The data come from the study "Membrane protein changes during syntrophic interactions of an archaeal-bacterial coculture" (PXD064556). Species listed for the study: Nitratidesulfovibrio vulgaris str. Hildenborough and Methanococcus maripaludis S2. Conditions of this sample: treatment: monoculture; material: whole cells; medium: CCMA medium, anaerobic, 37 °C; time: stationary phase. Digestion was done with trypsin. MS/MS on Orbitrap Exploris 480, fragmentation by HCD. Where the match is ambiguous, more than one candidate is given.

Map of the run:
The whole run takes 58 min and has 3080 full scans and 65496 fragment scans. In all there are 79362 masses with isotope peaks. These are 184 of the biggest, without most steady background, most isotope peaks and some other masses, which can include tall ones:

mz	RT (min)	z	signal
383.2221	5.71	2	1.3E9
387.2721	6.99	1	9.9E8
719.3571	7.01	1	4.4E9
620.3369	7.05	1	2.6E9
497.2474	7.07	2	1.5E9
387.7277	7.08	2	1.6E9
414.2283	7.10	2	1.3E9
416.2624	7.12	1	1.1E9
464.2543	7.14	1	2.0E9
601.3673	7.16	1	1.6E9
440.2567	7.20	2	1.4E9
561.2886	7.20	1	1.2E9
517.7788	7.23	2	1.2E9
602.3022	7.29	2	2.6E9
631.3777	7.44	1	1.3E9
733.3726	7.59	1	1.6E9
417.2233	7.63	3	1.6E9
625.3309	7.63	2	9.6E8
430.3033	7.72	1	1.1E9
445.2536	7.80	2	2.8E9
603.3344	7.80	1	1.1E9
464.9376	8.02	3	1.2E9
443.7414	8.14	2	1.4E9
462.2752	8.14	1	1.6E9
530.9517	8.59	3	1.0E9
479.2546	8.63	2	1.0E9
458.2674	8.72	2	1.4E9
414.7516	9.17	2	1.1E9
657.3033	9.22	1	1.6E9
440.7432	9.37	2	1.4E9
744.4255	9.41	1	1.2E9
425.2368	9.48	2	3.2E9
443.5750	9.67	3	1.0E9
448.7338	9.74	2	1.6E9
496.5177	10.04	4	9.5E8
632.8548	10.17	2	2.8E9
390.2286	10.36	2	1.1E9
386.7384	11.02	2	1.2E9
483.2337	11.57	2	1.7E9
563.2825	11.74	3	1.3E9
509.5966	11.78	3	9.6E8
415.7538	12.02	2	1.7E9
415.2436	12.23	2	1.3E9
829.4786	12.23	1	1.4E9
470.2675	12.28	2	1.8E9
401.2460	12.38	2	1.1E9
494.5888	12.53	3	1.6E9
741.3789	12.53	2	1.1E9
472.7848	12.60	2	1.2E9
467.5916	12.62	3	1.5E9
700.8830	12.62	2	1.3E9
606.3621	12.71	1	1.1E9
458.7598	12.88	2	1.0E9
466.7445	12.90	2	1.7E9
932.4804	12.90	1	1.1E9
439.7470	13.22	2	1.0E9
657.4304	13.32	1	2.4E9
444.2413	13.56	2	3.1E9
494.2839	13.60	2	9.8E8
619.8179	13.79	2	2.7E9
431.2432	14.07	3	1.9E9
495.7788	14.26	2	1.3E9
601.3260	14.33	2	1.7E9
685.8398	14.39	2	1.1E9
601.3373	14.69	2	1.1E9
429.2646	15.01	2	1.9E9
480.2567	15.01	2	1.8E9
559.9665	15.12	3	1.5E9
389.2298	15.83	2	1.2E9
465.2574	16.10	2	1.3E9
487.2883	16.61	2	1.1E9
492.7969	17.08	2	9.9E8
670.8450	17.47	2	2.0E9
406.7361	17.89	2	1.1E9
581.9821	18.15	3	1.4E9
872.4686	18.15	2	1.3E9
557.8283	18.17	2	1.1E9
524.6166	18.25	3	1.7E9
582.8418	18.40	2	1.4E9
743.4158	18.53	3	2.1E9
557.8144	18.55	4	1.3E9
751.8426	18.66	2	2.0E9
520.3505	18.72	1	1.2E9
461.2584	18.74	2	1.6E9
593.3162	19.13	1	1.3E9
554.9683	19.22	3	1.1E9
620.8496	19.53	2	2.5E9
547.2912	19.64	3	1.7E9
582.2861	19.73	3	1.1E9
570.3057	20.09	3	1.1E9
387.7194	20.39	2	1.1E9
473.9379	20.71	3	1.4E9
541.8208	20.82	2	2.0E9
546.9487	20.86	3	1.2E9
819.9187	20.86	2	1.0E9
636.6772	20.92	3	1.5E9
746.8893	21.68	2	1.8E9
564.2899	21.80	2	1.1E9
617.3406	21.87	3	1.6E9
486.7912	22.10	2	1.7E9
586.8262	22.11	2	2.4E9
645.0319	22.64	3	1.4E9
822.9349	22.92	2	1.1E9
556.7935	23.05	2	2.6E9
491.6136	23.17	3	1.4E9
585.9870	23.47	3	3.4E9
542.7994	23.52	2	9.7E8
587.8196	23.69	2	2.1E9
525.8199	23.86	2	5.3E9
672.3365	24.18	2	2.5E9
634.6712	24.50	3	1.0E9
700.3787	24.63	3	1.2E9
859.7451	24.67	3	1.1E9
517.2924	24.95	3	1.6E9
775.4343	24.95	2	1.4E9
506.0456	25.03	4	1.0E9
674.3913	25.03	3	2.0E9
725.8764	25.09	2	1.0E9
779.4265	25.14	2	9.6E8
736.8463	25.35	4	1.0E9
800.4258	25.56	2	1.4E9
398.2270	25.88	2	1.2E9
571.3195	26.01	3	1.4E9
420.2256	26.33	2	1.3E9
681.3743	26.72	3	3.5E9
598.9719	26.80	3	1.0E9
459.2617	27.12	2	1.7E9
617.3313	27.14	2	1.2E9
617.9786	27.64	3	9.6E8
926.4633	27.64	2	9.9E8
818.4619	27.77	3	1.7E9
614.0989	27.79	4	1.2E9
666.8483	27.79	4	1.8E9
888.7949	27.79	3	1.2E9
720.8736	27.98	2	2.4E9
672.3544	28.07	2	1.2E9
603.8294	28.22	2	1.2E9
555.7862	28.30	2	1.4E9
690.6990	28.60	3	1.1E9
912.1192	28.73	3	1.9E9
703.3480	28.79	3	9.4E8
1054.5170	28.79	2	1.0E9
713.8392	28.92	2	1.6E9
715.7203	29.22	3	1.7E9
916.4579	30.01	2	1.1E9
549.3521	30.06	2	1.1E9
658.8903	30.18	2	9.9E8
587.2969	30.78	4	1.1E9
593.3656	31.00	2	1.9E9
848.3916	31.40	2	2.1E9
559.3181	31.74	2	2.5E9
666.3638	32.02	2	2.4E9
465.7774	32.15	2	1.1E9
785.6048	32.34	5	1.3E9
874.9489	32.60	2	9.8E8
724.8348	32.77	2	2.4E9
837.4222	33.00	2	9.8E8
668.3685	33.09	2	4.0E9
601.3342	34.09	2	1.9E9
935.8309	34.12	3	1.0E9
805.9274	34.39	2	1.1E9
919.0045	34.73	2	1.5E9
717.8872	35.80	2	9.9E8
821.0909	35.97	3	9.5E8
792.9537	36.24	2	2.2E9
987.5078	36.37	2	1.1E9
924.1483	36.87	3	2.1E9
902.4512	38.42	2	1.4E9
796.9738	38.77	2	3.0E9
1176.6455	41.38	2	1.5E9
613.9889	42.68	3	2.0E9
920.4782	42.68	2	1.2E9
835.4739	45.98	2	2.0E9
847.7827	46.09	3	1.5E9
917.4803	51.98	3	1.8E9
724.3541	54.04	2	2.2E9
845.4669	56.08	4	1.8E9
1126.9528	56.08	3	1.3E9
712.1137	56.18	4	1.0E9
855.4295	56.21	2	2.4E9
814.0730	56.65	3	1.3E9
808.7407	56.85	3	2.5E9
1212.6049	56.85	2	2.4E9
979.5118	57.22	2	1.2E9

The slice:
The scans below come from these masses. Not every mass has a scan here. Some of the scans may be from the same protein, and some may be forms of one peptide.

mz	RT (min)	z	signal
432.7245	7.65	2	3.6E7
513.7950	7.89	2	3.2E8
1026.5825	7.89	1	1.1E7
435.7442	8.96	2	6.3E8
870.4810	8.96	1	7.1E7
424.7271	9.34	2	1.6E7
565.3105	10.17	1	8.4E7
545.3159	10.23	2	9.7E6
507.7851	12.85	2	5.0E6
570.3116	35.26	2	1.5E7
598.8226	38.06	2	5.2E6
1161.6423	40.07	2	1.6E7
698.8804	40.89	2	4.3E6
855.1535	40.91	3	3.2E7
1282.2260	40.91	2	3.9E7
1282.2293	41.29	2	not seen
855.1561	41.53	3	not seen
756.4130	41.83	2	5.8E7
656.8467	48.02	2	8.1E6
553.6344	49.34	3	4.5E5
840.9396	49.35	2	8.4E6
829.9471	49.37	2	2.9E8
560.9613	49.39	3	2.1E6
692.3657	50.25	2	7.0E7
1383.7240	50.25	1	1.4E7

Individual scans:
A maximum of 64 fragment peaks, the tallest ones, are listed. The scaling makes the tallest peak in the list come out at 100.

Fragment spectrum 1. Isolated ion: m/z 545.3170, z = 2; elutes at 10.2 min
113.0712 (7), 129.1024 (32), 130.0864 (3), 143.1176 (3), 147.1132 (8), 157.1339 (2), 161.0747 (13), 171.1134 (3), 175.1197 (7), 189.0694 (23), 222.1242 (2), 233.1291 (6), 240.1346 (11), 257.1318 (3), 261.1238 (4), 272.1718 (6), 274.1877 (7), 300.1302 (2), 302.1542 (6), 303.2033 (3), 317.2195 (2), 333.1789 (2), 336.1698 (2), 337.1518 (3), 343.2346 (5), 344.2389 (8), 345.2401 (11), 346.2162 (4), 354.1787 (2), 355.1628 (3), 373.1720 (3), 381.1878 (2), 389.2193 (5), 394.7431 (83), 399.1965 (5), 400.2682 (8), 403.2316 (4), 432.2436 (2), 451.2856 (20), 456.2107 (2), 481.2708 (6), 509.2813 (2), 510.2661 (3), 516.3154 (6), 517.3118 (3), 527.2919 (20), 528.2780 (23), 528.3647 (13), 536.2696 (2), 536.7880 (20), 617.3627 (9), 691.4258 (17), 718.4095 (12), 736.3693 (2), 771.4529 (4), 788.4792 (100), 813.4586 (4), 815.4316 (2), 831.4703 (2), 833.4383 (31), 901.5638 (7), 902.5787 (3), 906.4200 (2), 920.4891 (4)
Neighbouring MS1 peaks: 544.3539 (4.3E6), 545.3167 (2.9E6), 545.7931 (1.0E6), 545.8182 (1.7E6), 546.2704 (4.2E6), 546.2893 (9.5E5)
Best hit: GMLPYKKPR
Estimated probability: 99%
Matched peaks: 161.0747: a2 | 175.1197: y1 | 189.0694: b2 | 233.1291: int PY-CO | 261.1238: int PY | 272.1718: y2 | 302.1542: b3 | 346.2162: y5++ | 389.2193: int PYK | 394.7431: y6++ | 400.2682: y3 | 451.2856: y7++ | 517.3118: int PYKK | 528.3647: y4 | 691.4258: y5 | 771.4529: y6-NH3 | 788.4792: y6 | 901.5638: y7

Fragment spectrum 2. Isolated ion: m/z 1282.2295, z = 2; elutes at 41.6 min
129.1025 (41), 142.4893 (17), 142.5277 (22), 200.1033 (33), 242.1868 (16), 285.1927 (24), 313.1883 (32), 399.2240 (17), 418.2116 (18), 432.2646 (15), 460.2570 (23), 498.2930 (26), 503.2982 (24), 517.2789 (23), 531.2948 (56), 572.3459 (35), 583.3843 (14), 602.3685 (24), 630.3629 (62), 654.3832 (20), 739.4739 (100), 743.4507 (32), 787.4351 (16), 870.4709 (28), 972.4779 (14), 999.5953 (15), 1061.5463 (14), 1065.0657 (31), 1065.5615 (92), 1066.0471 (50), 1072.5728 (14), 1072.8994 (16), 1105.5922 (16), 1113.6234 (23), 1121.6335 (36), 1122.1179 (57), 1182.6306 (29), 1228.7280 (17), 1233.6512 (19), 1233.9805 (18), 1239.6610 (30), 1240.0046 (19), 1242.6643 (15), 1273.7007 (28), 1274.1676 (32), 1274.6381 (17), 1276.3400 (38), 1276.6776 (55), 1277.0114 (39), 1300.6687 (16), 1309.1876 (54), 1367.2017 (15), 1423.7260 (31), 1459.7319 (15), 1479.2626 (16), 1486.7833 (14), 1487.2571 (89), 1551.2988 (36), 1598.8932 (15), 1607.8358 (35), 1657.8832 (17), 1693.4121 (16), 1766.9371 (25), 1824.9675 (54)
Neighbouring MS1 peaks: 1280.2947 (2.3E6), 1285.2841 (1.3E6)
Best hit: IKIEVGVPEGVSIDINLGSAPNTIK
Estimated probability: 90%
Matched peaks: 129.1025: y1-H2O | 242.1868: b2 | 572.3459: y5 | 583.3843: b5 | 739.4739: b7 | 787.4351: y8 | 1242.6643: y12 | 1273.7007: precursor-NH3++ | 1598.8932: y16 | 1824.9675: y18
Further peaks fit a co-eluting peptide: GAAIFAVLKGALDAGMDIPHGDKIIADEERLNGTHVK [z=3] - 200.1033: b3 | 313.1883: b4 | 460.2570: b5 | 531.2948: b6 | 630.3629: b7 | 743.4507: b8 | 1182.6306: y10

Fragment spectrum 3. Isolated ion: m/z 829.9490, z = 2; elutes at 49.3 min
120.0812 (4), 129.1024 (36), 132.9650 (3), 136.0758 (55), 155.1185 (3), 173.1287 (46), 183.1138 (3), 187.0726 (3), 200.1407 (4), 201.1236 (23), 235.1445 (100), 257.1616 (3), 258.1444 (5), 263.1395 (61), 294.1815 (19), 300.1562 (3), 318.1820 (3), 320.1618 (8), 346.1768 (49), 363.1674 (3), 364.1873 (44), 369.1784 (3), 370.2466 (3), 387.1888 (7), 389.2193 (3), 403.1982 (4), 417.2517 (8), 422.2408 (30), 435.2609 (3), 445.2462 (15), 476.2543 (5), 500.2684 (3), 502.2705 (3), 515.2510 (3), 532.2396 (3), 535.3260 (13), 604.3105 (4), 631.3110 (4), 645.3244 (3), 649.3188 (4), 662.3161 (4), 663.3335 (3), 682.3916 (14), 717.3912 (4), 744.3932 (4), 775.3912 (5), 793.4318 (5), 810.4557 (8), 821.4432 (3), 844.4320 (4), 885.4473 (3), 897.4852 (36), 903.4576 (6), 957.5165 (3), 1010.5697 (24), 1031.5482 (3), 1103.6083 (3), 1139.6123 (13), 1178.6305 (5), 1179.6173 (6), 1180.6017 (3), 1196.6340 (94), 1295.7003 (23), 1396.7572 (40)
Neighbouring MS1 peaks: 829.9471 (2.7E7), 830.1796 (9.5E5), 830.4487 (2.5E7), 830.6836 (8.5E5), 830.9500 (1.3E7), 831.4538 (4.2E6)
Best hit: YVTVGELSQFLGAKF
Estimated probability: 99%
Matched peaks: 120.0812: immonium F | 136.0758: immonium Y | 173.1287: int VT-CO | 183.1138: int VT-H2O | 187.0726: int GE | 200.1407: int AK | 201.1236: int VT | 235.1445: a2 | 257.1616: int GAK | 258.1444: int TVG | 263.1395: b2 | 294.1815: y2 | 300.1562: int GEL | 318.1820: int FLG | 346.1768: b3-H2O | 363.1674: int SQF | 364.1873: b3 | 370.2466: int LGAK | 387.1888: int TVGE | 389.2193: int QFL | 422.2408: y4 | 445.2462: b4-H2O | 476.2543: int LSQF | 502.2705: b5-H2O | 535.3260: y5 | 631.3110: b6-H2O | 649.3188: b6 | 682.3916: y6 | 744.3932: b7-H2O | 793.4318: y7-NH3 | 810.4557: y7 | 897.4852: y8 | 1010.5697: y9 | 1139.6123: y10 | 1178.6305: y11-H2O | 1179.6173: y11-NH3 | 1196.6340: y11 | 1295.7003: y12 | 1396.7572: y13

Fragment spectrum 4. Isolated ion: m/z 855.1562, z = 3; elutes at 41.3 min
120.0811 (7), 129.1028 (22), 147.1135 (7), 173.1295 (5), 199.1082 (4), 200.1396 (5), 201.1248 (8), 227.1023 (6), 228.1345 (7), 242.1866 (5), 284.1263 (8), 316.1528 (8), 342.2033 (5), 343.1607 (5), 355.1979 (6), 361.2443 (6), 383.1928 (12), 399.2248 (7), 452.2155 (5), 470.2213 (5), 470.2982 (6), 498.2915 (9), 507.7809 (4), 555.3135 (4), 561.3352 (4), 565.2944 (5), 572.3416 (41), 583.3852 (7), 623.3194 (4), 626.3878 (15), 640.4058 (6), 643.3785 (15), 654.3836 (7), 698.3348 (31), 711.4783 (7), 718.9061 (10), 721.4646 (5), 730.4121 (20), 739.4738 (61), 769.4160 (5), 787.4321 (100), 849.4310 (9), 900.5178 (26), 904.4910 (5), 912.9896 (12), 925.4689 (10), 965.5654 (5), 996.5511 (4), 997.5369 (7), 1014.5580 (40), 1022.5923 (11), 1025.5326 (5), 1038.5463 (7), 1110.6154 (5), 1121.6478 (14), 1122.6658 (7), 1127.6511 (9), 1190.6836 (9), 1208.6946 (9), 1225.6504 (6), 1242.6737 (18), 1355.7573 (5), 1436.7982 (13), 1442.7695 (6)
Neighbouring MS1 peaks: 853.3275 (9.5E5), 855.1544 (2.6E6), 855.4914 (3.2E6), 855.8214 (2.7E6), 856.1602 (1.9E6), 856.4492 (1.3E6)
The same neutral mass as scan 2, at another charge and at about the same time. Shared peaks include scan 2's b2, b5, b7, y5, y8 and y12.
Best hit: IKIEVGVPEGVSIDINLGSAPNTIK
Estimated probability: 99%
Matched peaks: 129.1028: y1-H2O | 147.1135: y1 | 173.1295: int SI-CO | 199.1082: int PE-CO | 200.1396: int IN-CO | 201.1248: int SI | 227.1023: int PE | 228.1345: int IN | 242.1866: b2 | 284.1263: int PEG | 316.1528: int SID | 342.2033: int IEV | 343.1607: int DIN | 361.2443: y3 | 383.1928: int GVPE | 399.2248: int IEVG | 470.2982: int KIEV | 507.7809: y10++ | 555.3135: y5-NH3 | 561.3352: b11++ | 572.3416: y5 | 583.3852: b5 | 640.4058: b6 | 643.3785: y6 | 711.4783: a7 | 718.9061: b14++ | 721.4646: b7-H2O | 730.4121: y7 | 739.4738: b7 | 769.4160: y8-H2O | 787.4321: y8 | 900.5178: y9 | 912.9896: y18++ | 965.5654: b9 | 996.5511: b20++ | 997.5369: y10-NH3 | 1014.5580: y10 | 1022.5923: b10 | 1110.6154: y11-NH3 | 1121.6478: b11 | 1127.6511: y11 | 1190.6836: b12-H2O | 1208.6946: b12 | 1225.6504: y12-NH3 | 1242.6737: y12 | 1355.7573: y13 | 1436.7982: b14

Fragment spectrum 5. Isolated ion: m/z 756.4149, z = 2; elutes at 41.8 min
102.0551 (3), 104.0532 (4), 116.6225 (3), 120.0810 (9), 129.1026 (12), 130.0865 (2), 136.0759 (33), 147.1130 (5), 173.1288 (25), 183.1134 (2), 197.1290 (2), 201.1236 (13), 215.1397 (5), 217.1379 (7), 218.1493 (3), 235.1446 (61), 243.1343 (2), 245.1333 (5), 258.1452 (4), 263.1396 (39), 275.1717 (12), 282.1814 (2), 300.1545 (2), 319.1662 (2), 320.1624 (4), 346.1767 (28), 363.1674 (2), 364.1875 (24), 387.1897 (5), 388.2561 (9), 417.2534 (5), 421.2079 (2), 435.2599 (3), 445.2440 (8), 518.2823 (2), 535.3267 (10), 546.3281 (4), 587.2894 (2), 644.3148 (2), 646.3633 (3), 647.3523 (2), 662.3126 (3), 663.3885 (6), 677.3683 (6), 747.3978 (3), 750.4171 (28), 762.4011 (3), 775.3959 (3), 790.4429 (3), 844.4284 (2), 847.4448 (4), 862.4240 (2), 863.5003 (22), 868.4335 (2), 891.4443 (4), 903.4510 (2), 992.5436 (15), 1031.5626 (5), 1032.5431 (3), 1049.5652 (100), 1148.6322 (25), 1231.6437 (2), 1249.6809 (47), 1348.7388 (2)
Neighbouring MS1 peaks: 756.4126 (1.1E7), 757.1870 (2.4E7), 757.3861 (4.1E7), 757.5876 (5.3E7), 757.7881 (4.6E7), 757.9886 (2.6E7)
Relative to scan 3, this peptide measures about 147.07 Da lighter. The peaks in common include scan 3's b2 and b3. Shifted by that mass: scan 3's y2 to 147.1130 (y1 here), y4 to 275.1717 (y3 here), y5 to 388.2561 (y4 here), y6 to 535.3267 (y5 here), y7 to 663.3885 (y6 here).
Best hit: YVTVGELSQFLGAK
Estimated probability: 99%
Matched peaks: 102.0551: immonium E | 120.0810: immonium F | 129.1026: y1-H2O | 130.0865: y1-NH3 | 136.0759: immonium Y | 147.1130: y1 | 201.1236: y2-NH3 | 215.1397: int EL-CO | 218.1493: y2 | 235.1446: a2 | 243.1343: int EL | 258.1452: y3-NH3 | 263.1396: b2 | 275.1717: y3 | 300.1545: int GEL | 346.1767: b3-H2O | 363.1674: int SQF | 364.1875: b3 | 387.1897: int TVGE | 388.2561: y4 | 445.2440: b4-H2O | 535.3267: y5 | 646.3633: y6-NH3 | 663.3885: y6 | 747.3978: precursor-H2O++ | 750.4171: y7 | 762.4011: b7 | 863.5003: y8 | 992.5436: y9 | 1031.5626: y10-H2O | 1032.5431: y10-NH3 | 1049.5652: y10 | 1148.6322: y11 | 1249.6809: y12 | 1348.7388: y13

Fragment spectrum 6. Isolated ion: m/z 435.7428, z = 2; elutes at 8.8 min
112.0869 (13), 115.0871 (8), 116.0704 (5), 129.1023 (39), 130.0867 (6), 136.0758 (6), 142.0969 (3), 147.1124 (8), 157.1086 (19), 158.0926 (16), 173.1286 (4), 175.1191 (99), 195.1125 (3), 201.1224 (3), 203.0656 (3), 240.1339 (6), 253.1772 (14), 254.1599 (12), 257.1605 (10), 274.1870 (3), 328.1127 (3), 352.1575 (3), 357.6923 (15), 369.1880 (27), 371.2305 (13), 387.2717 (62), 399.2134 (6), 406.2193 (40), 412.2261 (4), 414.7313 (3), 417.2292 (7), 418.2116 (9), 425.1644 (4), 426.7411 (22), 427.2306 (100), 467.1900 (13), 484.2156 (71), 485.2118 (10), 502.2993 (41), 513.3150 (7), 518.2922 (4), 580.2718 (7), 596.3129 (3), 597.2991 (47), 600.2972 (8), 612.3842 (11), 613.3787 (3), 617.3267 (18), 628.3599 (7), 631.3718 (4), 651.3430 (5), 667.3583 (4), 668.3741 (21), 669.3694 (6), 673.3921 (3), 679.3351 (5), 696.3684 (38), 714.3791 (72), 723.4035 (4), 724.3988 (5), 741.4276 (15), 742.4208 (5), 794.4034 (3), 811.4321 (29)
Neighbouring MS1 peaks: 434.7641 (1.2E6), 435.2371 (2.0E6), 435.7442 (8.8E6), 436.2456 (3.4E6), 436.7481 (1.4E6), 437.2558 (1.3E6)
Best hit: RPDDIVR
Estimated probability: 99%
Matched peaks: 112.0869: immonium R-NH3 | 157.1086: y1-H2O | 158.0926: y1-NH3 | 175.1191: y1 | 254.1599: b2 | 257.1605: y2-NH3 | 274.1870: y2 | 328.1127: int PDD | 357.6923: y6++ | 369.1880: b3 | 387.2717: y3 | 426.7411: precursor-H2O++ | 427.2306: precursor-NH3++ | 467.1900: b4-NH3 | 484.2156: b4 | 502.2993: y4 | 580.2718: b5-NH3 | 597.2991: b5 | 600.2972: y5-NH3 | 617.3267: y5 | 668.3741: a6 | 679.3351: b6-NH3 | 696.3684: b6 | 714.3791: y6

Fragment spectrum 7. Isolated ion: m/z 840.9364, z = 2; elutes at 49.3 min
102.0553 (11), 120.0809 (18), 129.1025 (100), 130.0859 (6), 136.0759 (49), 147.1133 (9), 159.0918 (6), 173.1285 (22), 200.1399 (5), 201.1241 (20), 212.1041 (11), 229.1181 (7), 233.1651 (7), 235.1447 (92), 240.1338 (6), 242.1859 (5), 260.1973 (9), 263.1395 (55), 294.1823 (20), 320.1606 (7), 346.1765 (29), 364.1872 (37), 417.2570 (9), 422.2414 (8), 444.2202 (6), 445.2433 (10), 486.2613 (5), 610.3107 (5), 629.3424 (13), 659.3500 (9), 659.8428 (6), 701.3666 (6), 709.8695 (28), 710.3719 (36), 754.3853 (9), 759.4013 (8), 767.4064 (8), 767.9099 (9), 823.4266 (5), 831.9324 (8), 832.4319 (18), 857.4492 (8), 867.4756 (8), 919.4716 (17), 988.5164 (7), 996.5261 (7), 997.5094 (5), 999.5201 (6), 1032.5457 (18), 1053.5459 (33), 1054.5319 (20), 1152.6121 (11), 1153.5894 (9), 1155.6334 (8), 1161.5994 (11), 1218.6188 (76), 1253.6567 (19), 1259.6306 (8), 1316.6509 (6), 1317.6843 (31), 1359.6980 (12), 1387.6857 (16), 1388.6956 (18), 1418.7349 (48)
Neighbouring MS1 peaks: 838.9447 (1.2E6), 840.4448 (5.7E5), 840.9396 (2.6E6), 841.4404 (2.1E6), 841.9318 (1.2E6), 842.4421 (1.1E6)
Best hit: unidentified

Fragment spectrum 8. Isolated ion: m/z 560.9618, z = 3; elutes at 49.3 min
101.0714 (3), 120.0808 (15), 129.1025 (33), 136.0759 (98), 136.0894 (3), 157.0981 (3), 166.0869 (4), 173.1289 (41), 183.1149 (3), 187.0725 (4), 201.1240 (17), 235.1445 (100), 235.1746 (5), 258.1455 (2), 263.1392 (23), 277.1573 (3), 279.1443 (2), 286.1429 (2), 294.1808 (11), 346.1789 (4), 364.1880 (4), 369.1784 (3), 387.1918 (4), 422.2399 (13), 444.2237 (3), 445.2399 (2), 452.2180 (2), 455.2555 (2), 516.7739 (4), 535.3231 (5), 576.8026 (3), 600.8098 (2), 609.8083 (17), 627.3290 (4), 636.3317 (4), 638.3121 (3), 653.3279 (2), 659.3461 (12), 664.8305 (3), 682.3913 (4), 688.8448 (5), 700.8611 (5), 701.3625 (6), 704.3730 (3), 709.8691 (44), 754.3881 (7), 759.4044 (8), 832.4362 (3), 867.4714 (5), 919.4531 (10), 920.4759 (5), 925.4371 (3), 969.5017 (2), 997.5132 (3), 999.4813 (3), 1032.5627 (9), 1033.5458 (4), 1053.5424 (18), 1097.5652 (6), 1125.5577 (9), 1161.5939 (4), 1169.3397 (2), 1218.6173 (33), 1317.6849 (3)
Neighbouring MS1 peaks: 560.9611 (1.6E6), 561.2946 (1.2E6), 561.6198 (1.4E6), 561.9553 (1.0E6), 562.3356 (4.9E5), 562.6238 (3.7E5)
Best hit: none found

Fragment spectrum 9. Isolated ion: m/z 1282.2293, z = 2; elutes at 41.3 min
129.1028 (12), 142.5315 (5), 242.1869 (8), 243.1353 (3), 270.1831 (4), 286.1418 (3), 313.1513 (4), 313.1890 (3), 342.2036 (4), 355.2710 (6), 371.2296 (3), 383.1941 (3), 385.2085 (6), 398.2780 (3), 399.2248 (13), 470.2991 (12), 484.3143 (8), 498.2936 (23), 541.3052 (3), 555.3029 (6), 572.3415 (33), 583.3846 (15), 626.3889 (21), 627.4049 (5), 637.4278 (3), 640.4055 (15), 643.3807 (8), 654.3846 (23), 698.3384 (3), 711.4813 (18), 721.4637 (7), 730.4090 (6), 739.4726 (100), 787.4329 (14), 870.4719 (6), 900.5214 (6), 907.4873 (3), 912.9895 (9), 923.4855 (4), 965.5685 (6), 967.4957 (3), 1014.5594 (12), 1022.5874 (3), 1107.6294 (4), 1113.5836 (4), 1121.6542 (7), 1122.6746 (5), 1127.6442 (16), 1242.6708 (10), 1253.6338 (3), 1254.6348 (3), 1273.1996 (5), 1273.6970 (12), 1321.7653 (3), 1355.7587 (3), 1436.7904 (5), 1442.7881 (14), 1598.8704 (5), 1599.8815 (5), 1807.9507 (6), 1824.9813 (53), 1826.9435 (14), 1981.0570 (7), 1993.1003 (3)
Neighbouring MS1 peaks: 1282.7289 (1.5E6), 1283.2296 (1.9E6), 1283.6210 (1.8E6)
The same precursor as scan 2 and at about the same time. Shared peaks include scan 2's b2, b5, b7, y5, y8, y12, y16 and y18.
Best hit: IKIEVGVPEGVSIDINLGSAPNTIK
Estimated probability: 99%
Matched peaks: 129.1028: y1-H2O | 242.1869: b2 | 243.1353: int IE | 286.1418: int EVG | 313.1513: int PNT | 342.2036: int IEV | 355.2710: b3 | 371.2296: int KIE | 383.1941: int GVPE | 385.2085: int EVGV | 399.2248: int IEVG | 470.2991: int KIEV | 484.3143: b4 | 572.3415: y5 | 583.3846: b5 | 640.4055: b6 | 643.3807: y6 | 711.4813: a7 | 721.4637: b7-H2O | 730.4090: y7 | 739.4726: b7 | 787.4329: y8 | 900.5214: y9 | 912.9895: y18++ | 965.5685: b9 | 1014.5594: y10 | 1022.5874: b10 | 1121.6542: b11 | 1127.6442: y11 | 1242.6708: y12 | 1273.6970: precursor-NH3++ | 1321.7653: b13 | 1355.7587: y13 | 1436.7904: b14 | 1442.7881: y14 | 1598.8704: y16 | 1599.8815: y16 M+1 | 1807.9507: y18-NH3 | 1824.9813: y18 | 1981.0570: y20

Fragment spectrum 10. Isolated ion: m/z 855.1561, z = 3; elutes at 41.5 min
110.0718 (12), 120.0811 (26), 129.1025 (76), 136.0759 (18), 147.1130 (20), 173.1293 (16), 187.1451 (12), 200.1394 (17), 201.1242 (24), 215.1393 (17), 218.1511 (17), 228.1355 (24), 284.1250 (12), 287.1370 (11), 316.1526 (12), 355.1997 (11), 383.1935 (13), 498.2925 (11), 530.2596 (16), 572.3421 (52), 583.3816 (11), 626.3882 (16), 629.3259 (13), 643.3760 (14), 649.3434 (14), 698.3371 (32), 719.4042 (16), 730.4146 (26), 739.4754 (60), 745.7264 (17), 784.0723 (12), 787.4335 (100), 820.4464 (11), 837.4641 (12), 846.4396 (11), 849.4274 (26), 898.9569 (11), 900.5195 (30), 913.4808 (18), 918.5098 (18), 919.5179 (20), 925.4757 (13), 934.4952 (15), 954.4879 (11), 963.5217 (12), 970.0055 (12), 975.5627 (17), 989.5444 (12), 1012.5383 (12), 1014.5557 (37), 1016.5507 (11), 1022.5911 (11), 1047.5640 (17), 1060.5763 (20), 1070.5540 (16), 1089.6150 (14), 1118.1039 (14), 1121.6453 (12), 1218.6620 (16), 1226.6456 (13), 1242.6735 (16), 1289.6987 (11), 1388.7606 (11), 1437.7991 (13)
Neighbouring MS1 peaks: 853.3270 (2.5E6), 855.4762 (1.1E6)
Same precursor as scan 4 and at about the same time. Shared peaks include that scan's y1, y5, y6, y7, y8, y9, y10 and y12.
Best hit: IKIEVGVPEGVSIDINLGSAPNTIK
Estimated probability: 99%
Matched peaks: 129.1025: y1-H2O | 147.1130: y1 | 284.1250: int PEG | 316.1526: int SID | 383.1935: int GVPE | 572.3421: y5 | 583.3816: b5 | 643.3760: y6 | 730.4146: y7 | 739.4754: b7 | 787.4335: y8 | 900.5195: y9 | 1014.5557: y10 | 1022.5911: b10 | 1121.6453: b11 | 1242.6735: y12

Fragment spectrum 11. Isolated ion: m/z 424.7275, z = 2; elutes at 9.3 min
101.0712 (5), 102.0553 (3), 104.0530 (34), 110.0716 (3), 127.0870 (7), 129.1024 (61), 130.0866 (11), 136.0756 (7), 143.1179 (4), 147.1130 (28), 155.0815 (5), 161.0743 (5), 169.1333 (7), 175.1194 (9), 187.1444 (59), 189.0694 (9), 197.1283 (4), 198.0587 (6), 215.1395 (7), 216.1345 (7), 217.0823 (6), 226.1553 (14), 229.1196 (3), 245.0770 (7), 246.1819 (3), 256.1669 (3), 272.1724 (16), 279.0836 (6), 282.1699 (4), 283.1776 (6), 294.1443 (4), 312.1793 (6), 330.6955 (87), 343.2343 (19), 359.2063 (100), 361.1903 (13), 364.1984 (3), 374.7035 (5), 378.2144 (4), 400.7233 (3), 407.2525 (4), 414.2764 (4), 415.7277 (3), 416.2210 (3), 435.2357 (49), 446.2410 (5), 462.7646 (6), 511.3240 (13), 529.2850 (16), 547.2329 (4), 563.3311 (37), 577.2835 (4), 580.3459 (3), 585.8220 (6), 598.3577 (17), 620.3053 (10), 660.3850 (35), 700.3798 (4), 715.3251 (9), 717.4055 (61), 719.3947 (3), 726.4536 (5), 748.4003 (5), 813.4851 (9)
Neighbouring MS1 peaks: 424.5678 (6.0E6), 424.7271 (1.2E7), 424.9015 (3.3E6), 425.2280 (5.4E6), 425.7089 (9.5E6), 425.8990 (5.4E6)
Best hit: MGPKYPR
Estimated probability: 99%
Matched peaks: 104.0530: immonium M | 127.0870: int GP-CO | 136.0756: immonium Y | 155.0815: int GP | 161.0743: a2 | 175.1194: y1 | 189.0694: b2 | 226.1553: int PK | 272.1724: y2 | 282.1699: y4++ | 283.1776: int GPK | 330.6955: y5++ | 359.2063: y6++ | 435.2357: y3 | 446.2410: int GPKY | 563.3311: y4 | 577.2835: b5 | 660.3850: y5 | 700.3798: y6-NH3 | 717.4055: y6
Further peaks fit a co-eluting peptide: TLDESKSPAPVK [z=3] - 147.1130: y1 | 215.1395: b2 | 246.1819: y2 | 343.2343: y3 | 511.3240: y5 | 598.3577: y6 | 726.4536: y7 | 813.4851: y8

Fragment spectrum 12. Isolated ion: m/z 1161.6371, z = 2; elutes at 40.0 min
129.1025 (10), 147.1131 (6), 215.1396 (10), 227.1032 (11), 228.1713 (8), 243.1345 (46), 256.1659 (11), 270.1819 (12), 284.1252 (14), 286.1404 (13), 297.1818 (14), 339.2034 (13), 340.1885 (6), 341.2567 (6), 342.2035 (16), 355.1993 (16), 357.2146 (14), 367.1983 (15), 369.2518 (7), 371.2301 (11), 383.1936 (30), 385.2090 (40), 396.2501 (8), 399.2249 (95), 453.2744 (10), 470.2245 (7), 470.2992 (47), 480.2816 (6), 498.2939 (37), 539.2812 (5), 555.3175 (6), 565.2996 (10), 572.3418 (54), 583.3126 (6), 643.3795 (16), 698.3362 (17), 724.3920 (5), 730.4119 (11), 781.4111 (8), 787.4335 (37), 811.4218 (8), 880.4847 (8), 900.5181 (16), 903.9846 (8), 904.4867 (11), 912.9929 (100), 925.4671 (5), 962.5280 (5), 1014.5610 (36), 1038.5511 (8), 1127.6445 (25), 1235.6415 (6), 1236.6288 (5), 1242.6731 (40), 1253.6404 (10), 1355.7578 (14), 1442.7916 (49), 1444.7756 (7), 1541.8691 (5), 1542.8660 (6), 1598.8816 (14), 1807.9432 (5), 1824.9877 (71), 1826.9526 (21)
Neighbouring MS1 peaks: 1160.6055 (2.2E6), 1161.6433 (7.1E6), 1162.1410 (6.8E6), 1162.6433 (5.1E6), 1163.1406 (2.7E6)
Relative to scan 9, this peptide measures about 241.18 Da lighter. Recurring here: that scan's y10, y11, y12, y13, y14, y16, y18 and y18++. Shifted by that mass: that scan's b4 to 243.1345 (b2 here), b5 to 342.2035 (b3 here), b6 to 399.2249 (b4 here), b7 to 498.2939 (b5 here), b9 to 724.3920 (b7 here).
Best hit: IEVGVPEGVSIDINLGSAPNTIK
Estimated probability: 99%
Matched peaks: 129.1025: y1-H2O | 147.1131: y1 | 215.1396: a2 | 227.1032: int PE | 243.1345: b2 | 256.1659: int VGV | 284.1252: int PEG | 286.1404: int EVG | 342.2035: b3 | 357.2146: int GVSI | 371.2301: a4 | 383.1936: int GVPE | 385.2090: int EVGV | 399.2249: b4 | 470.2245: int PEGVS | 470.2992: a5 | 480.2816: b5-H2O | 498.2939: b5 | 555.3175: y5-NH3 | 572.3418: y5 | 583.3126: int PEGVSI | 643.3795: y6 | 724.3920: b7 | 730.4119: y7 | 781.4111: b8 | 787.4335: y8 | 880.4847: b9 | 900.5181: y9 | 903.9846: y18-H2O++ | 904.4867: y18-NH3++ | 912.9929: y18++ | 962.5280: y19++ | 1014.5610: y10 | 1127.6445: y11 | 1242.6731: y12 | 1355.7578: y13 | 1442.7916: y14 | 1541.8691: y15 | 1542.8660: y15 M+1 | 1598.8816: y16 | 1807.9432: y18-NH3 | 1824.9877: y18

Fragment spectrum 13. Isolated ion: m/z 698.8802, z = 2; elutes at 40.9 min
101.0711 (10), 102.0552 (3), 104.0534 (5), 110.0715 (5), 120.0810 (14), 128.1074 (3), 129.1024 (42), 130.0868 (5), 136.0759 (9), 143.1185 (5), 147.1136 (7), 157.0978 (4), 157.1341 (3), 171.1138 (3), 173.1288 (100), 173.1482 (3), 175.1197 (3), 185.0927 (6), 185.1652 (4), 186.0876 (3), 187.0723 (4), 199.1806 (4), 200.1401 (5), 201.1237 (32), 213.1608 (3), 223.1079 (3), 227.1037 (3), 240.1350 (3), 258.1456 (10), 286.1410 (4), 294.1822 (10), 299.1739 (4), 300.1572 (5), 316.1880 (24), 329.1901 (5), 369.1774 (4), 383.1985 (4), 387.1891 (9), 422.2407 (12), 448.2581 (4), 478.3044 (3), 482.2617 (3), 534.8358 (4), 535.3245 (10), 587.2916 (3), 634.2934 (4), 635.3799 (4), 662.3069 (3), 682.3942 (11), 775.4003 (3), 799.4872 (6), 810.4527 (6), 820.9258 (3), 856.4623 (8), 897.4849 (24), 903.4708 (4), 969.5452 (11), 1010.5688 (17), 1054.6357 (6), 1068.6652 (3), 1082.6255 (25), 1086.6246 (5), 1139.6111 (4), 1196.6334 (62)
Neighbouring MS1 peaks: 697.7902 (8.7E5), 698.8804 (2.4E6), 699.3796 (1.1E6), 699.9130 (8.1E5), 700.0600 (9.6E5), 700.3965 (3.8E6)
Against scan 3, the neutral mass is about 262.14 Da lighter. Recurring here: scan 3's y4, y5, y6, y7, y8, y9, y10 and y11. Moved by the same mass: that scan's b6 to 387.1891 (b4 here).
Best hit: TVGELSQFLGAKF
Estimated probability: 99%
Matched peaks: 101.0711: immonium Q | 102.0552: immonium E | 120.0810: immonium F | 129.1024: int VG-CO | 143.1185: int LG-CO | 157.0978: int VG | 171.1138: int LG | 173.1288: a2 | 187.0723: int GE | 200.1401: int AK | 201.1237: b2 | 240.1350: b3-H2O | 258.1456: b3 | 286.1410: int VGE | 294.1822: y2 | 300.1572: int GEL | 369.1774: b4-H2O | 387.1891: b4 | 422.2407: y4 | 482.2617: b5-H2O | 535.3245: y5 | 682.3942: y6 | 810.4527: y7 | 897.4849: y8 | 1010.5688: y9 | 1139.6111: y10 | 1196.6334: y11

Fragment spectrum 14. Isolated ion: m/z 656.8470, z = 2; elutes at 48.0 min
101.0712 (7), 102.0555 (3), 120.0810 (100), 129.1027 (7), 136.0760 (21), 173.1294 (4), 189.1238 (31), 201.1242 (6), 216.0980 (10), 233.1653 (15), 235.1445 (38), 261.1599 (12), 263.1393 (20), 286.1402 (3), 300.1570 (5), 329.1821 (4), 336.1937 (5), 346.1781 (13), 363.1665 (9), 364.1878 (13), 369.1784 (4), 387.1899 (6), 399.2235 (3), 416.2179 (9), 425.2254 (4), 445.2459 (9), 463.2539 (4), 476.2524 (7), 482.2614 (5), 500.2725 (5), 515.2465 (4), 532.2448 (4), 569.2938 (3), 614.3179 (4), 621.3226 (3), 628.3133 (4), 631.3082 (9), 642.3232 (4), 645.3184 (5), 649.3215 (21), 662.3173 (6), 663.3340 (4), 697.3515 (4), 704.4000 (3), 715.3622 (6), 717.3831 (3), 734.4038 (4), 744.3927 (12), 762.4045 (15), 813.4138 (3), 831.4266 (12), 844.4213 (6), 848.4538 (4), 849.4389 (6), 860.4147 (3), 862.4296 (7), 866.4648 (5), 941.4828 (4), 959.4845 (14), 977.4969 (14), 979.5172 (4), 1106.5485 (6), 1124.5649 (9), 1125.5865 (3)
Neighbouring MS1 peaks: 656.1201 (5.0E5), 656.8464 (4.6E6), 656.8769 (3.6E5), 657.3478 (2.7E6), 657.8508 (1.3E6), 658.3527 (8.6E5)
Relative to scan 5, the neutral mass is about 199.14 Da lighter. Recurring here: scan 5's b2, b3 and b7. Shifted by that mass: scan 5's y4 to 189.1238 (y2 here), y5 to 336.1937 (y3 here).
Best hit: YVTVGELSQFLG
Estimated probability: 99%
Matched peaks: 101.0712: immonium Q | 102.0555: immonium E | 120.0810: immonium F | 136.0760: immonium Y | 173.1294: int VT-CO | 189.1238: y2 | 201.1242: int VT | 216.0980: int SQ | 233.1653: int FL-CO | 235.1445: a2 | 261.1599: int FL | 263.1393: b2 | 286.1402: int VGE | 300.1570: int GEL | 329.1821: int LSQ | 336.1937: y3 | 346.1781: b3-H2O | 363.1665: int SQF | 364.1878: b3 | 387.1899: int TVGE | 399.2235: int VGEL | 445.2459: b4-H2O | 463.2539: b4 | 476.2524: int LSQF | 621.3226: a6 | 631.3082: b6-H2O | 649.3215: b6 | 744.3927: b7-H2O | 762.4045: b7 | 831.4266: b8-H2O | 849.4389: b8 | 959.4845: b9-H2O | 977.4969: b9 | 1106.5485: b10-H2O | 1124.5649: b10

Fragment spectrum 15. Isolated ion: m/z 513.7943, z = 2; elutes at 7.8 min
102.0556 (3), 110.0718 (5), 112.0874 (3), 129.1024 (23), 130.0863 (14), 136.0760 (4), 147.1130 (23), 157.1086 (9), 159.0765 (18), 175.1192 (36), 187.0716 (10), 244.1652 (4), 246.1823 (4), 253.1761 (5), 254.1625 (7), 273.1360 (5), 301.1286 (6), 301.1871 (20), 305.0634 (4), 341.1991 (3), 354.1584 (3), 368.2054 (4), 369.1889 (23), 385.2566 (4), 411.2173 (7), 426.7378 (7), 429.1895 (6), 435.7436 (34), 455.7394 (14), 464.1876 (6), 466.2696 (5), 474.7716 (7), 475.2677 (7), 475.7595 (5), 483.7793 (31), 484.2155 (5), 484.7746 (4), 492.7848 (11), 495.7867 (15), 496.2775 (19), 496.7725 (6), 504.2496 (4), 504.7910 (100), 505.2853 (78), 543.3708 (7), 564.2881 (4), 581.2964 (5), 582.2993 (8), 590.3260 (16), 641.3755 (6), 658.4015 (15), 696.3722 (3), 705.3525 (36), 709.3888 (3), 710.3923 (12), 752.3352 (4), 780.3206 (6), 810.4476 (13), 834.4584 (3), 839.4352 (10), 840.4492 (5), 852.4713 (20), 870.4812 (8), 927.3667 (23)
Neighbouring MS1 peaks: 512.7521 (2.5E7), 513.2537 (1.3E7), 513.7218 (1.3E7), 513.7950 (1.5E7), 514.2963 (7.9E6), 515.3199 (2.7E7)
Against scan 6, this peptide measures about 156.10 Da heavier. Recurring here: that scan's b2, b3, b4, b6 and y1. Shifted by that mass, divided by the ion's charge: scan 6's y3 to 543.3708 (y4 here), y4 to 658.4015 (y5 here), y6 to 870.4812 (y7 here), y6++ to 435.7436 (y7++ here).
Best hit: RPDDIVRR
Estimated probability: 99%
Matched peaks: 112.0874: immonium R-NH3 | 157.1086: y1-H2O | 175.1192: y1 | 254.1625: b2 | 369.1889: b3 | 426.7378: b7++ | 435.7436: y7++ | 484.2155: b4 | 504.7910: precursor-H2O++ | 505.2853: precursor-NH3++ | 543.3708: y4 | 641.3755: y5-NH3 | 658.4015: y5 | 696.3722: b6 | 834.4584: b7-H2O | 852.4713: b7 | 870.4812: y7

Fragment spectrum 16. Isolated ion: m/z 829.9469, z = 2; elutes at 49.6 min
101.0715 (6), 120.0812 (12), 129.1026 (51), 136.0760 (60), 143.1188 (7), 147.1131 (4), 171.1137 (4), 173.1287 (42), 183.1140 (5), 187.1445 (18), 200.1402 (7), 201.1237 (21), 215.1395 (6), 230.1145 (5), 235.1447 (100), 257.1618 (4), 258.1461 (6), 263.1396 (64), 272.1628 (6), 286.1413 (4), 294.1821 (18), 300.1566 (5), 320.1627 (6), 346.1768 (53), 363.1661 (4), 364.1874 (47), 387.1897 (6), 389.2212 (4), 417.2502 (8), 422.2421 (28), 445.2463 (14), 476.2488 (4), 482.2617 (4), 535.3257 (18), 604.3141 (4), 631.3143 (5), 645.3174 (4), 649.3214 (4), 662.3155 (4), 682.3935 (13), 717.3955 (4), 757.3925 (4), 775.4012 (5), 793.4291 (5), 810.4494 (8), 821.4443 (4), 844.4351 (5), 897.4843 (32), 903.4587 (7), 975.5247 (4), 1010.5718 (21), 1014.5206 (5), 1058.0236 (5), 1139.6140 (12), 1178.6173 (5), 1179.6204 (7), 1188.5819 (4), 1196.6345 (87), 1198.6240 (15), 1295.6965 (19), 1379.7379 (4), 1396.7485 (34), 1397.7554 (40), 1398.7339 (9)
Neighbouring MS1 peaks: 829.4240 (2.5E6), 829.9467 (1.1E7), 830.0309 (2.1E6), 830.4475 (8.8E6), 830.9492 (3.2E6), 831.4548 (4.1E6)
The same precursor as scan 3 and at about the same time. Shared peaks include that scan's y6, y7, y8, y9, y10, y11, y12 and y13.
Best hit: YVTVGELSQFLGAKF
Estimated probability: 99%
Matched peaks: 101.0715: immonium Q | 120.0812: immonium F | 136.0760: immonium Y | 143.1188: int LG-CO | 171.1137: int LG | 173.1287: int VT-CO | 183.1140: int VT-H2O | 200.1402: int AK | 201.1237: int VT | 235.1447: a2 | 257.1618: int GAK | 258.1461: int TVG | 263.1396: b2 | 286.1413: int VGE | 294.1821: y2 | 300.1566: int GEL | 346.1768: b3-H2O | 363.1661: int SQF | 364.1874: b3 | 387.1897: int TVGE | 389.2212: int QFL | 422.2421: y4 | 445.2463: b4-H2O | 476.2488: int LSQF | 535.3257: y5 | 631.3143: b6-H2O | 649.3214: b6 | 682.3935: y6 | 793.4291: y7-NH3 | 810.4494: y7 | 897.4843: y8 | 1010.5718: y9 | 1139.6140: y10 | 1178.6173: y11-H2O | 1179.6204: y11-H2O M+1 | 1196.6345: y11 | 1295.6965: y12 | 1396.7485: y13 | 1397.7554: y13 M+1

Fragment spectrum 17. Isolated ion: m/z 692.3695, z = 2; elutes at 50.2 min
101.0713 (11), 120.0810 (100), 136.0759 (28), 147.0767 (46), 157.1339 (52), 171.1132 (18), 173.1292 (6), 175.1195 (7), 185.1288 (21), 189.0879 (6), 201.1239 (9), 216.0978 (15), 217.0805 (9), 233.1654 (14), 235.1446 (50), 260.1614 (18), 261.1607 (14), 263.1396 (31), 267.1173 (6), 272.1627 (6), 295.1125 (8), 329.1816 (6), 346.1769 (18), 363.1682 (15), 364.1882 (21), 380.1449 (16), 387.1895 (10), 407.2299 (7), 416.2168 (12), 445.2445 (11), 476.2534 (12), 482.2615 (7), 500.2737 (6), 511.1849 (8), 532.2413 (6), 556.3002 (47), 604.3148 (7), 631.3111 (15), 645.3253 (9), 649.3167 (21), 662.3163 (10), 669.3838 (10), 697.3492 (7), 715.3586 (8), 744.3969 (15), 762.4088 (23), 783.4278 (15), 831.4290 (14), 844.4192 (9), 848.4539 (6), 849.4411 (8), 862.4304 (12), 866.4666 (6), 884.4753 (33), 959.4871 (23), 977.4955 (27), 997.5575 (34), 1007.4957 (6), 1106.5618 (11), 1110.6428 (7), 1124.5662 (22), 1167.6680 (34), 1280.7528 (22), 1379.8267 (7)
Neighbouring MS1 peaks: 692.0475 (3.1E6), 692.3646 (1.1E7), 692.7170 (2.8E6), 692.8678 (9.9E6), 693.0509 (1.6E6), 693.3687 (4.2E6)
Compared with scan 14, this peptide measures about 71.05 Da heavier. The peaks in common include that scan's b2, b3, b6, b7, b8, b9 and b10. Shifted by that mass: scan 14's y2 to 260.1614 (y3 here), y3 to 407.2299 (y4 here).
Best hit: YVTVGELSQFLGA
Estimated probability: 90%
Matched peaks: 101.0713: immonium Q | 120.0810: immonium F | 136.0759: immonium Y | 147.0767: y2 | 171.1132: int LG | 173.1292: int VT-CO | 201.1239: int VT | 216.0978: int SQ | 233.1654: int FL-CO | 235.1446: a2 | 260.1614: y3 | 261.1607: int FL | 263.1396: b2 | 329.1816: int LSQ | 346.1769: b3-H2O | 363.1682: int SQF | 364.1882: b3 | 387.1895: int TVGE | 407.2299: y4 | 445.2445: b4-H2O | 476.2534: int LSQF | 604.3148: y6-H2O | 631.3111: b6-H2O | 649.3167: b6 | 744.3969: b7-H2O | 762.4088: b7 | 831.4290: b8-H2O | 849.4411: b8 | 959.4871: b9-H2O | 977.4955: b9 | 1106.5618: b10-H2O | 1124.5662: b10

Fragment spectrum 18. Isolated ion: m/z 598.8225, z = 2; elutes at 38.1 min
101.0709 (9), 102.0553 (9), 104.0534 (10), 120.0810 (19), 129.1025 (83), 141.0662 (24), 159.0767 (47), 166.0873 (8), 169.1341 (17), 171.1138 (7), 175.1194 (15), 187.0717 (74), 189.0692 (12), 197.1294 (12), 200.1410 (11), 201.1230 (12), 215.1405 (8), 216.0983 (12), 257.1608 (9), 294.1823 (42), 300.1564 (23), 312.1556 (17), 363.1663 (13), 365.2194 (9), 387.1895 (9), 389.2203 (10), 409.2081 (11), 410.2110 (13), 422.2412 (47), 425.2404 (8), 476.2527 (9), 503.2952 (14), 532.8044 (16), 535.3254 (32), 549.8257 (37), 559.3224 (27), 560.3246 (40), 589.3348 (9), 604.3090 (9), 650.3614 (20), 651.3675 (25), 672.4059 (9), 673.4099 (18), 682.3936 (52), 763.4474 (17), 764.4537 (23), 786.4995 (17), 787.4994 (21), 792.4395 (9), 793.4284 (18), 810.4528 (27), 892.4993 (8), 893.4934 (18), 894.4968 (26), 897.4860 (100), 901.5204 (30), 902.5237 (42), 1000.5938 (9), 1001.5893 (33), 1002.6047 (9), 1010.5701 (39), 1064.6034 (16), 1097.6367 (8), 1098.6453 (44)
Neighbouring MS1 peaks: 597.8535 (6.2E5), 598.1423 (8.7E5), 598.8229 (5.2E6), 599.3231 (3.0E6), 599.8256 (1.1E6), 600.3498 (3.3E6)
Against scan 13, the neutral mass is about 200.12 Da lighter. Shared peaks include scan 13's y2, y4, y5, y6, y7, y8 and y9. Moved by the same mass: scan 13's b4 to 187.0717 (b2 here).
Best hit: GELSQFLGAKF
Estimated probability: 99%
Matched peaks: 101.0709: immonium Q | 102.0553: immonium E | 120.0810: immonium F | 159.0767: a2 | 166.0873: y1 | 187.0717: b2 | 257.1608: int GAK | 294.1823: y2 | 300.1564: b3 | 363.1663: int SQF | 365.2194: y3 | 387.1895: b4 | 389.2203: int QFL | 422.2412: y4 | 476.2527: int LSQF | 535.3254: y5 | 682.3936: y6 | 793.4284: y7-NH3 | 810.4528: y7 | 897.4860: y8 | 1010.5701: y9

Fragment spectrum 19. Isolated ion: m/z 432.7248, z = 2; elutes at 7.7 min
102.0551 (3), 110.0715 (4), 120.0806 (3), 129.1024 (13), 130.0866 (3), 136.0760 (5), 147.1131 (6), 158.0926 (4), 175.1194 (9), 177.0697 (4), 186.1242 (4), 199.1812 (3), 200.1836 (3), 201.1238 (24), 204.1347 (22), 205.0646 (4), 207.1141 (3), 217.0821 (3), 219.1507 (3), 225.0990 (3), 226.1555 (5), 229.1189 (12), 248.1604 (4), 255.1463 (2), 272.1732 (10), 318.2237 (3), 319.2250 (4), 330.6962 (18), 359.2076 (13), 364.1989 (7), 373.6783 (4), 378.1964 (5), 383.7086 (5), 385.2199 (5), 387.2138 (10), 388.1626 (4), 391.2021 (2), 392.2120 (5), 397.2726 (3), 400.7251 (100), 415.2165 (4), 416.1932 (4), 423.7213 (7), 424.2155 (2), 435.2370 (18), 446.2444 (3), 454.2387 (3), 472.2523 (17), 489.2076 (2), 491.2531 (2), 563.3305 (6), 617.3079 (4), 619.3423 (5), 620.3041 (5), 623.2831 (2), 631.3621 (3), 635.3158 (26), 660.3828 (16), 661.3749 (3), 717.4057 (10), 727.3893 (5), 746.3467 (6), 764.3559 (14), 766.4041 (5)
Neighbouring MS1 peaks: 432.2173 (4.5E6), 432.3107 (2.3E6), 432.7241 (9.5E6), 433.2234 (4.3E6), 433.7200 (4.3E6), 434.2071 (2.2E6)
Relative to scan 11, this peptide measures about 15.99 Da heavier. Recurring here: scan 11's y1, y2, y3, y4, y5, y5++, y6 and y6++. Moved by the same mass: that scan's b2 to 205.0646.
Best hit: M[Oxidation]GPKYPR
Estimated probability: 99%
Matched peaks: 136.0760: immonium Y | 158.0926: y1-NH3 | 175.1194: y1 | 177.0697: a2 | 205.0646: b2 | 255.1463: y2-NH3 | 272.1732: y2 | 330.6962: y5++ | 359.2076: y6++ | 400.7251: precursor-CH4SO++ | 423.7213: precursor-H2O++ | 424.2155: precursor-NH3++ | 435.2370: y3 | 446.2444: int GPKY | 563.3305: y4 | 660.3828: y5 | 717.4057: y6

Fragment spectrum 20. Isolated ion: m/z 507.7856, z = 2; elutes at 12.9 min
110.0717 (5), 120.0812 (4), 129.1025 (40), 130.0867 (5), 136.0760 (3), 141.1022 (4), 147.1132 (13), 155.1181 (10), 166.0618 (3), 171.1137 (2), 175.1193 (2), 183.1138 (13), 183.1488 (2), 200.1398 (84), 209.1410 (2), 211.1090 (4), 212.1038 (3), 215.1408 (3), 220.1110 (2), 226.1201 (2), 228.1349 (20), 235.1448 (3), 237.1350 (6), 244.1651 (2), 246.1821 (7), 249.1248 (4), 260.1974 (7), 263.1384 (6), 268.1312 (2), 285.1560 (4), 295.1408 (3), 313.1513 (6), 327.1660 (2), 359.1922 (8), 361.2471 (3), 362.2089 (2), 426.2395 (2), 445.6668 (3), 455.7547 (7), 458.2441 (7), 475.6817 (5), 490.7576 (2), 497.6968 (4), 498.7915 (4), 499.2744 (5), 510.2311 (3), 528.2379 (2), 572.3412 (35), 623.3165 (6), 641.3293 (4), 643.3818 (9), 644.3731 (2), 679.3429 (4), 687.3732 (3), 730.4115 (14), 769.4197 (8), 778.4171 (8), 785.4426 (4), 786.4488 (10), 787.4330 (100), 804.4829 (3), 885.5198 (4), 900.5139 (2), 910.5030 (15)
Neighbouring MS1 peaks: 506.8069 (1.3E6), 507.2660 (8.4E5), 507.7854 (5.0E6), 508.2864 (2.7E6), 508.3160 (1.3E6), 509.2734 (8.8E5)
Against scan 12, this peptide measures about 1307.70 Da lighter. Recurring here: that scan's y1, y5, y6, y7, y8 and y9.
Best hit: NLGSAPNTIK
Estimated probability: 99%
Matched peaks: 129.1025: y1-H2O | 130.0867: y1-NH3 | 147.1132: y1 | 171.1137: int LG | 200.1398: a2 | 211.1090: b2-NH3 | 212.1038: int PN | 215.1408: int TI | 228.1349: b2 | 260.1974: y2 | 268.1312: b3-NH3 | 285.1560: b3 | 295.1408: int PNT-H2O | 313.1513: int PNT | 361.2471: y3 | 499.2744: precursor-NH3++ | 572.3412: y5 | 643.3818: y6 | 730.4115: y7 | 769.4197: y8-H2O | 787.4330: y8 | 900.5139: y9

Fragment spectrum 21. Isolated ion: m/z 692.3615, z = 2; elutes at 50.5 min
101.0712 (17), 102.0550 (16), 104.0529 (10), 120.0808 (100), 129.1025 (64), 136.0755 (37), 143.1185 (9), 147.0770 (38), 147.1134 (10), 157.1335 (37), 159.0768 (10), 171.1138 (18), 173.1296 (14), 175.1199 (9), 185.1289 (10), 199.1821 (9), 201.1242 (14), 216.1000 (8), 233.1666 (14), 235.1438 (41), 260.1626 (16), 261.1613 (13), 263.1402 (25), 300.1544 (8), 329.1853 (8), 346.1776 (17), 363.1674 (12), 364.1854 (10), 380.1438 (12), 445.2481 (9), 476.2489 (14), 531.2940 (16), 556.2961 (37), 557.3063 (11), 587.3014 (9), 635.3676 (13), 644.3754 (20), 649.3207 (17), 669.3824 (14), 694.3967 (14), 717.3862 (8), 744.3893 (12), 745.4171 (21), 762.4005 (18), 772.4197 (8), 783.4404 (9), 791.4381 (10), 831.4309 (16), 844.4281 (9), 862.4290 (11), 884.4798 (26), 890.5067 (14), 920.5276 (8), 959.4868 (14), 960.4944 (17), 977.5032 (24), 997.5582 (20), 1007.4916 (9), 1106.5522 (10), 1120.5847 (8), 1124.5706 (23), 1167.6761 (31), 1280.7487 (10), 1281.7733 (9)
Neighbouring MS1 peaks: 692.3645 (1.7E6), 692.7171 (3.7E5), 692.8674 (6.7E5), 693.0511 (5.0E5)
Same precursor as scan 17 and at about the same time. Shared peaks include that scan's b2, b3, b6, b7, b9, b10, y2 and y3.
Best hit: YVTVGELSQFLGA
Estimated probability: 99%
Matched peaks: 101.0712: immonium Q | 102.0550: immonium E | 120.0808: immonium F | 136.0755: immonium Y | 147.0770: y2 | 235.1438: a2 | 260.1626: y3 | 263.1402: b2 | 300.1544: int GEL | 329.1853: int LSQ | 346.1776: b3-H2O | 363.1674: int SQF | 364.1854: b3 | 445.2481: b4-H2O | 476.2489: int LSQF | 649.3207: b6 | 717.3862: y7-H2O | 744.3893: b7-H2O | 762.4005: b7 | 831.4309: b8-H2O | 959.4868: b9-H2O | 977.5032: b9 | 1106.5522: b10-H2O | 1124.5706: b10

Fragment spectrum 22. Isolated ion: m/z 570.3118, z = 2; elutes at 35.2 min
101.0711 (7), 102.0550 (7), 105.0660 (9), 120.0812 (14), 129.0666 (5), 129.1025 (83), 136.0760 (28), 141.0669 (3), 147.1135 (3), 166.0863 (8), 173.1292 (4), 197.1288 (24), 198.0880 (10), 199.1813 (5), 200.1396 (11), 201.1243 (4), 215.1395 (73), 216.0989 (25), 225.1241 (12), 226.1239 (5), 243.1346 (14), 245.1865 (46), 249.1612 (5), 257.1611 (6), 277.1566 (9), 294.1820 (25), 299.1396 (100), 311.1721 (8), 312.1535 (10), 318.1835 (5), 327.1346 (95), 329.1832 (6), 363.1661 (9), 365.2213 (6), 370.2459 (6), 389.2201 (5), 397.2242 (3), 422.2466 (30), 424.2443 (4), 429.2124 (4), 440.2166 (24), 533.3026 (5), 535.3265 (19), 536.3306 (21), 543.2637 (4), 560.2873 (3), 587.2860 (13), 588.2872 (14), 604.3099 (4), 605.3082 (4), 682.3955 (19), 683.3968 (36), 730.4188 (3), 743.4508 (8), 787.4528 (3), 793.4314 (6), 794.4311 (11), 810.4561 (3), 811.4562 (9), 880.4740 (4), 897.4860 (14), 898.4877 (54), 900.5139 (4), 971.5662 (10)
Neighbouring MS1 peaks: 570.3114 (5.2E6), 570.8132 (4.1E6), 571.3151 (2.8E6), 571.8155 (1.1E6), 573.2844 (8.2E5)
Against scan 18, the neutral mass is about 57.02 Da lighter. Recurring here: that scan's y1, y2, y3, y4, y5, y6, y7 and y8. Shifted by that mass: scan 18's b3 to 243.1346 (b2 here).
Best hit: ELSQFLGAKF
Estimated probability: 99%
Matched peaks: 101.0711: immonium Q | 102.0550: a1 | 120.0812: immonium F | 166.0863: y1 | 215.1395: a2 | 225.1241: b2-H2O | 243.1346: b2 | 257.1611: int GAK | 277.1566: y2-NH3 | 294.1820: y2 | 311.1721: int LSQ-H2O | 312.1535: b3-H2O | 318.1835: int FLG | 329.1832: int LSQ | 363.1661: int SQF | 365.2213: y3 | 370.2459: int LGAK | 389.2201: int QFL | 422.2466: y4 | 440.2166: b4-H2O | 535.3265: y5 | 587.2860: b5-H2O | 682.3955: y6 | 793.4314: y7-NH3 | 810.4561: y7 | 897.4860: y8

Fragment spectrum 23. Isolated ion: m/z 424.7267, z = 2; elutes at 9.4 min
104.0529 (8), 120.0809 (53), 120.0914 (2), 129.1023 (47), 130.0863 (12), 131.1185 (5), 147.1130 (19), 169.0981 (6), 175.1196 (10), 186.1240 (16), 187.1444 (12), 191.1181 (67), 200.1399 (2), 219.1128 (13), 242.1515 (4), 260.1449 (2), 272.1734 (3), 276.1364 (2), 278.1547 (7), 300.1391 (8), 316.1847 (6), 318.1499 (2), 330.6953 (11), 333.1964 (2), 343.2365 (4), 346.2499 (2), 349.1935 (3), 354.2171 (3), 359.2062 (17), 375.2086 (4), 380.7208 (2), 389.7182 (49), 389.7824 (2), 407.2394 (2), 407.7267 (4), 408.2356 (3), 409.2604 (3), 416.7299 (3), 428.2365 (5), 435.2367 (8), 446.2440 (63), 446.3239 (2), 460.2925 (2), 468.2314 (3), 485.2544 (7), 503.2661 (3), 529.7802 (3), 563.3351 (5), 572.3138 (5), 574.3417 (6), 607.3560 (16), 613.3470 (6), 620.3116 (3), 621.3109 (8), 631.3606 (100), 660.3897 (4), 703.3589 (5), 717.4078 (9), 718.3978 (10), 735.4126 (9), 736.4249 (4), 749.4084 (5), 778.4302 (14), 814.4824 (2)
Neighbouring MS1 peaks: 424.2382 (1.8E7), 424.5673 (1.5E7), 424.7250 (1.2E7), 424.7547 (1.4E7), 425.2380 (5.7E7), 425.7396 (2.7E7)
Same precursor as scan 11 and at about the same time. Shared peaks include that scan's y1, y2, y3, y4, y5, y5++, y6 and y6++.
Best hit: MGPKYPR
Estimated probability: 90%
Matched peaks: 104.0529: immonium M | 175.1196: y1 | 272.1734: y2 | 330.6953: y5++ | 359.2062: y6++ | 435.2367: y3 | 563.3351: y4 | 660.3897: y5 | 717.4078: y6
Further peaks fit a co-eluting peptide: AFGKPAMK [z=2] - 147.1130: y1 | 219.1128: b2 | 276.1364: b3 | 278.1547: y2 | 349.1935: y3 | 446.2440: y4 | 574.3417: y5 | 631.3606: y6 | 703.3589: b7 | 778.4302: y7

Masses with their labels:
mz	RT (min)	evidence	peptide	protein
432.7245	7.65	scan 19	M[Oxidation]GPKYPR	rpl13
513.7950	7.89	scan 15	RPDDIVRR	rpl13
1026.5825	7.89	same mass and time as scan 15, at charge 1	RPDDIVRR	rpl13
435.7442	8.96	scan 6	RPDDIVR	rpl13
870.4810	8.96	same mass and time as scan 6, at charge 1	RPDDIVR	rpl13
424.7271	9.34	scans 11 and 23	MGPKYPR	rpl13
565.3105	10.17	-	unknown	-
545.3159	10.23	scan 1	GMLPYKKPR	rpl13
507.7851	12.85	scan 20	NLGSAPNTIK	rpl13
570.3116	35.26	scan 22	ELSQFLGAKF	rpl13
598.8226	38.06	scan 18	GELSQFLGAKF	rpl13
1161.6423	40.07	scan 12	IEVGVPEGVSIDINLGSAPNTIK	rpl13
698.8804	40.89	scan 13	TVGELSQFLGAKF	rpl13
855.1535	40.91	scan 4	IKIEVGVPEGVSIDINLGSAPNTIK	rpl13
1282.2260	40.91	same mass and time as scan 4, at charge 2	IKIEVGVPEGVSIDINLGSAPNTIK	rpl13
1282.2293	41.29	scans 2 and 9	IKIEVGVPEGVSIDINLGSAPNTIK	rpl13
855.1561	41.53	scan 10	IKIEVGVPEGVSIDINLGSAPNTIK	rpl13
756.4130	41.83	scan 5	YVTVGELSQFLGAK	rpl13
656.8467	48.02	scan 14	YVTVGELSQFLG	rpl13
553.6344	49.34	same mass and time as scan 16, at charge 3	YVTVGELSQFLGAKF	rpl13
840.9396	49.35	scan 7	unknown	-
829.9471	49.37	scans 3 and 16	YVTVGELSQFLGAKF	rpl13
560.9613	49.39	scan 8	unknown	-
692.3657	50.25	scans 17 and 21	YVTVGELSQFLGA	rpl13
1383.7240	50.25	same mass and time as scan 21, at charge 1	YVTVGELSQFLGA	rpl13

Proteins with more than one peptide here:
- Scans 1, 2, 3, 4, 5, 6, 9, 10, 11, 12, 13, 14, 15, 16, 17, 18, 19, 20, 21, 22 and 23: 14 peptides of Large ribosomal subunit protein uL13 (rpl13, Q6LXM6). These scans cover residues 64-78, 82-90 and 98-137 of its 137 residues.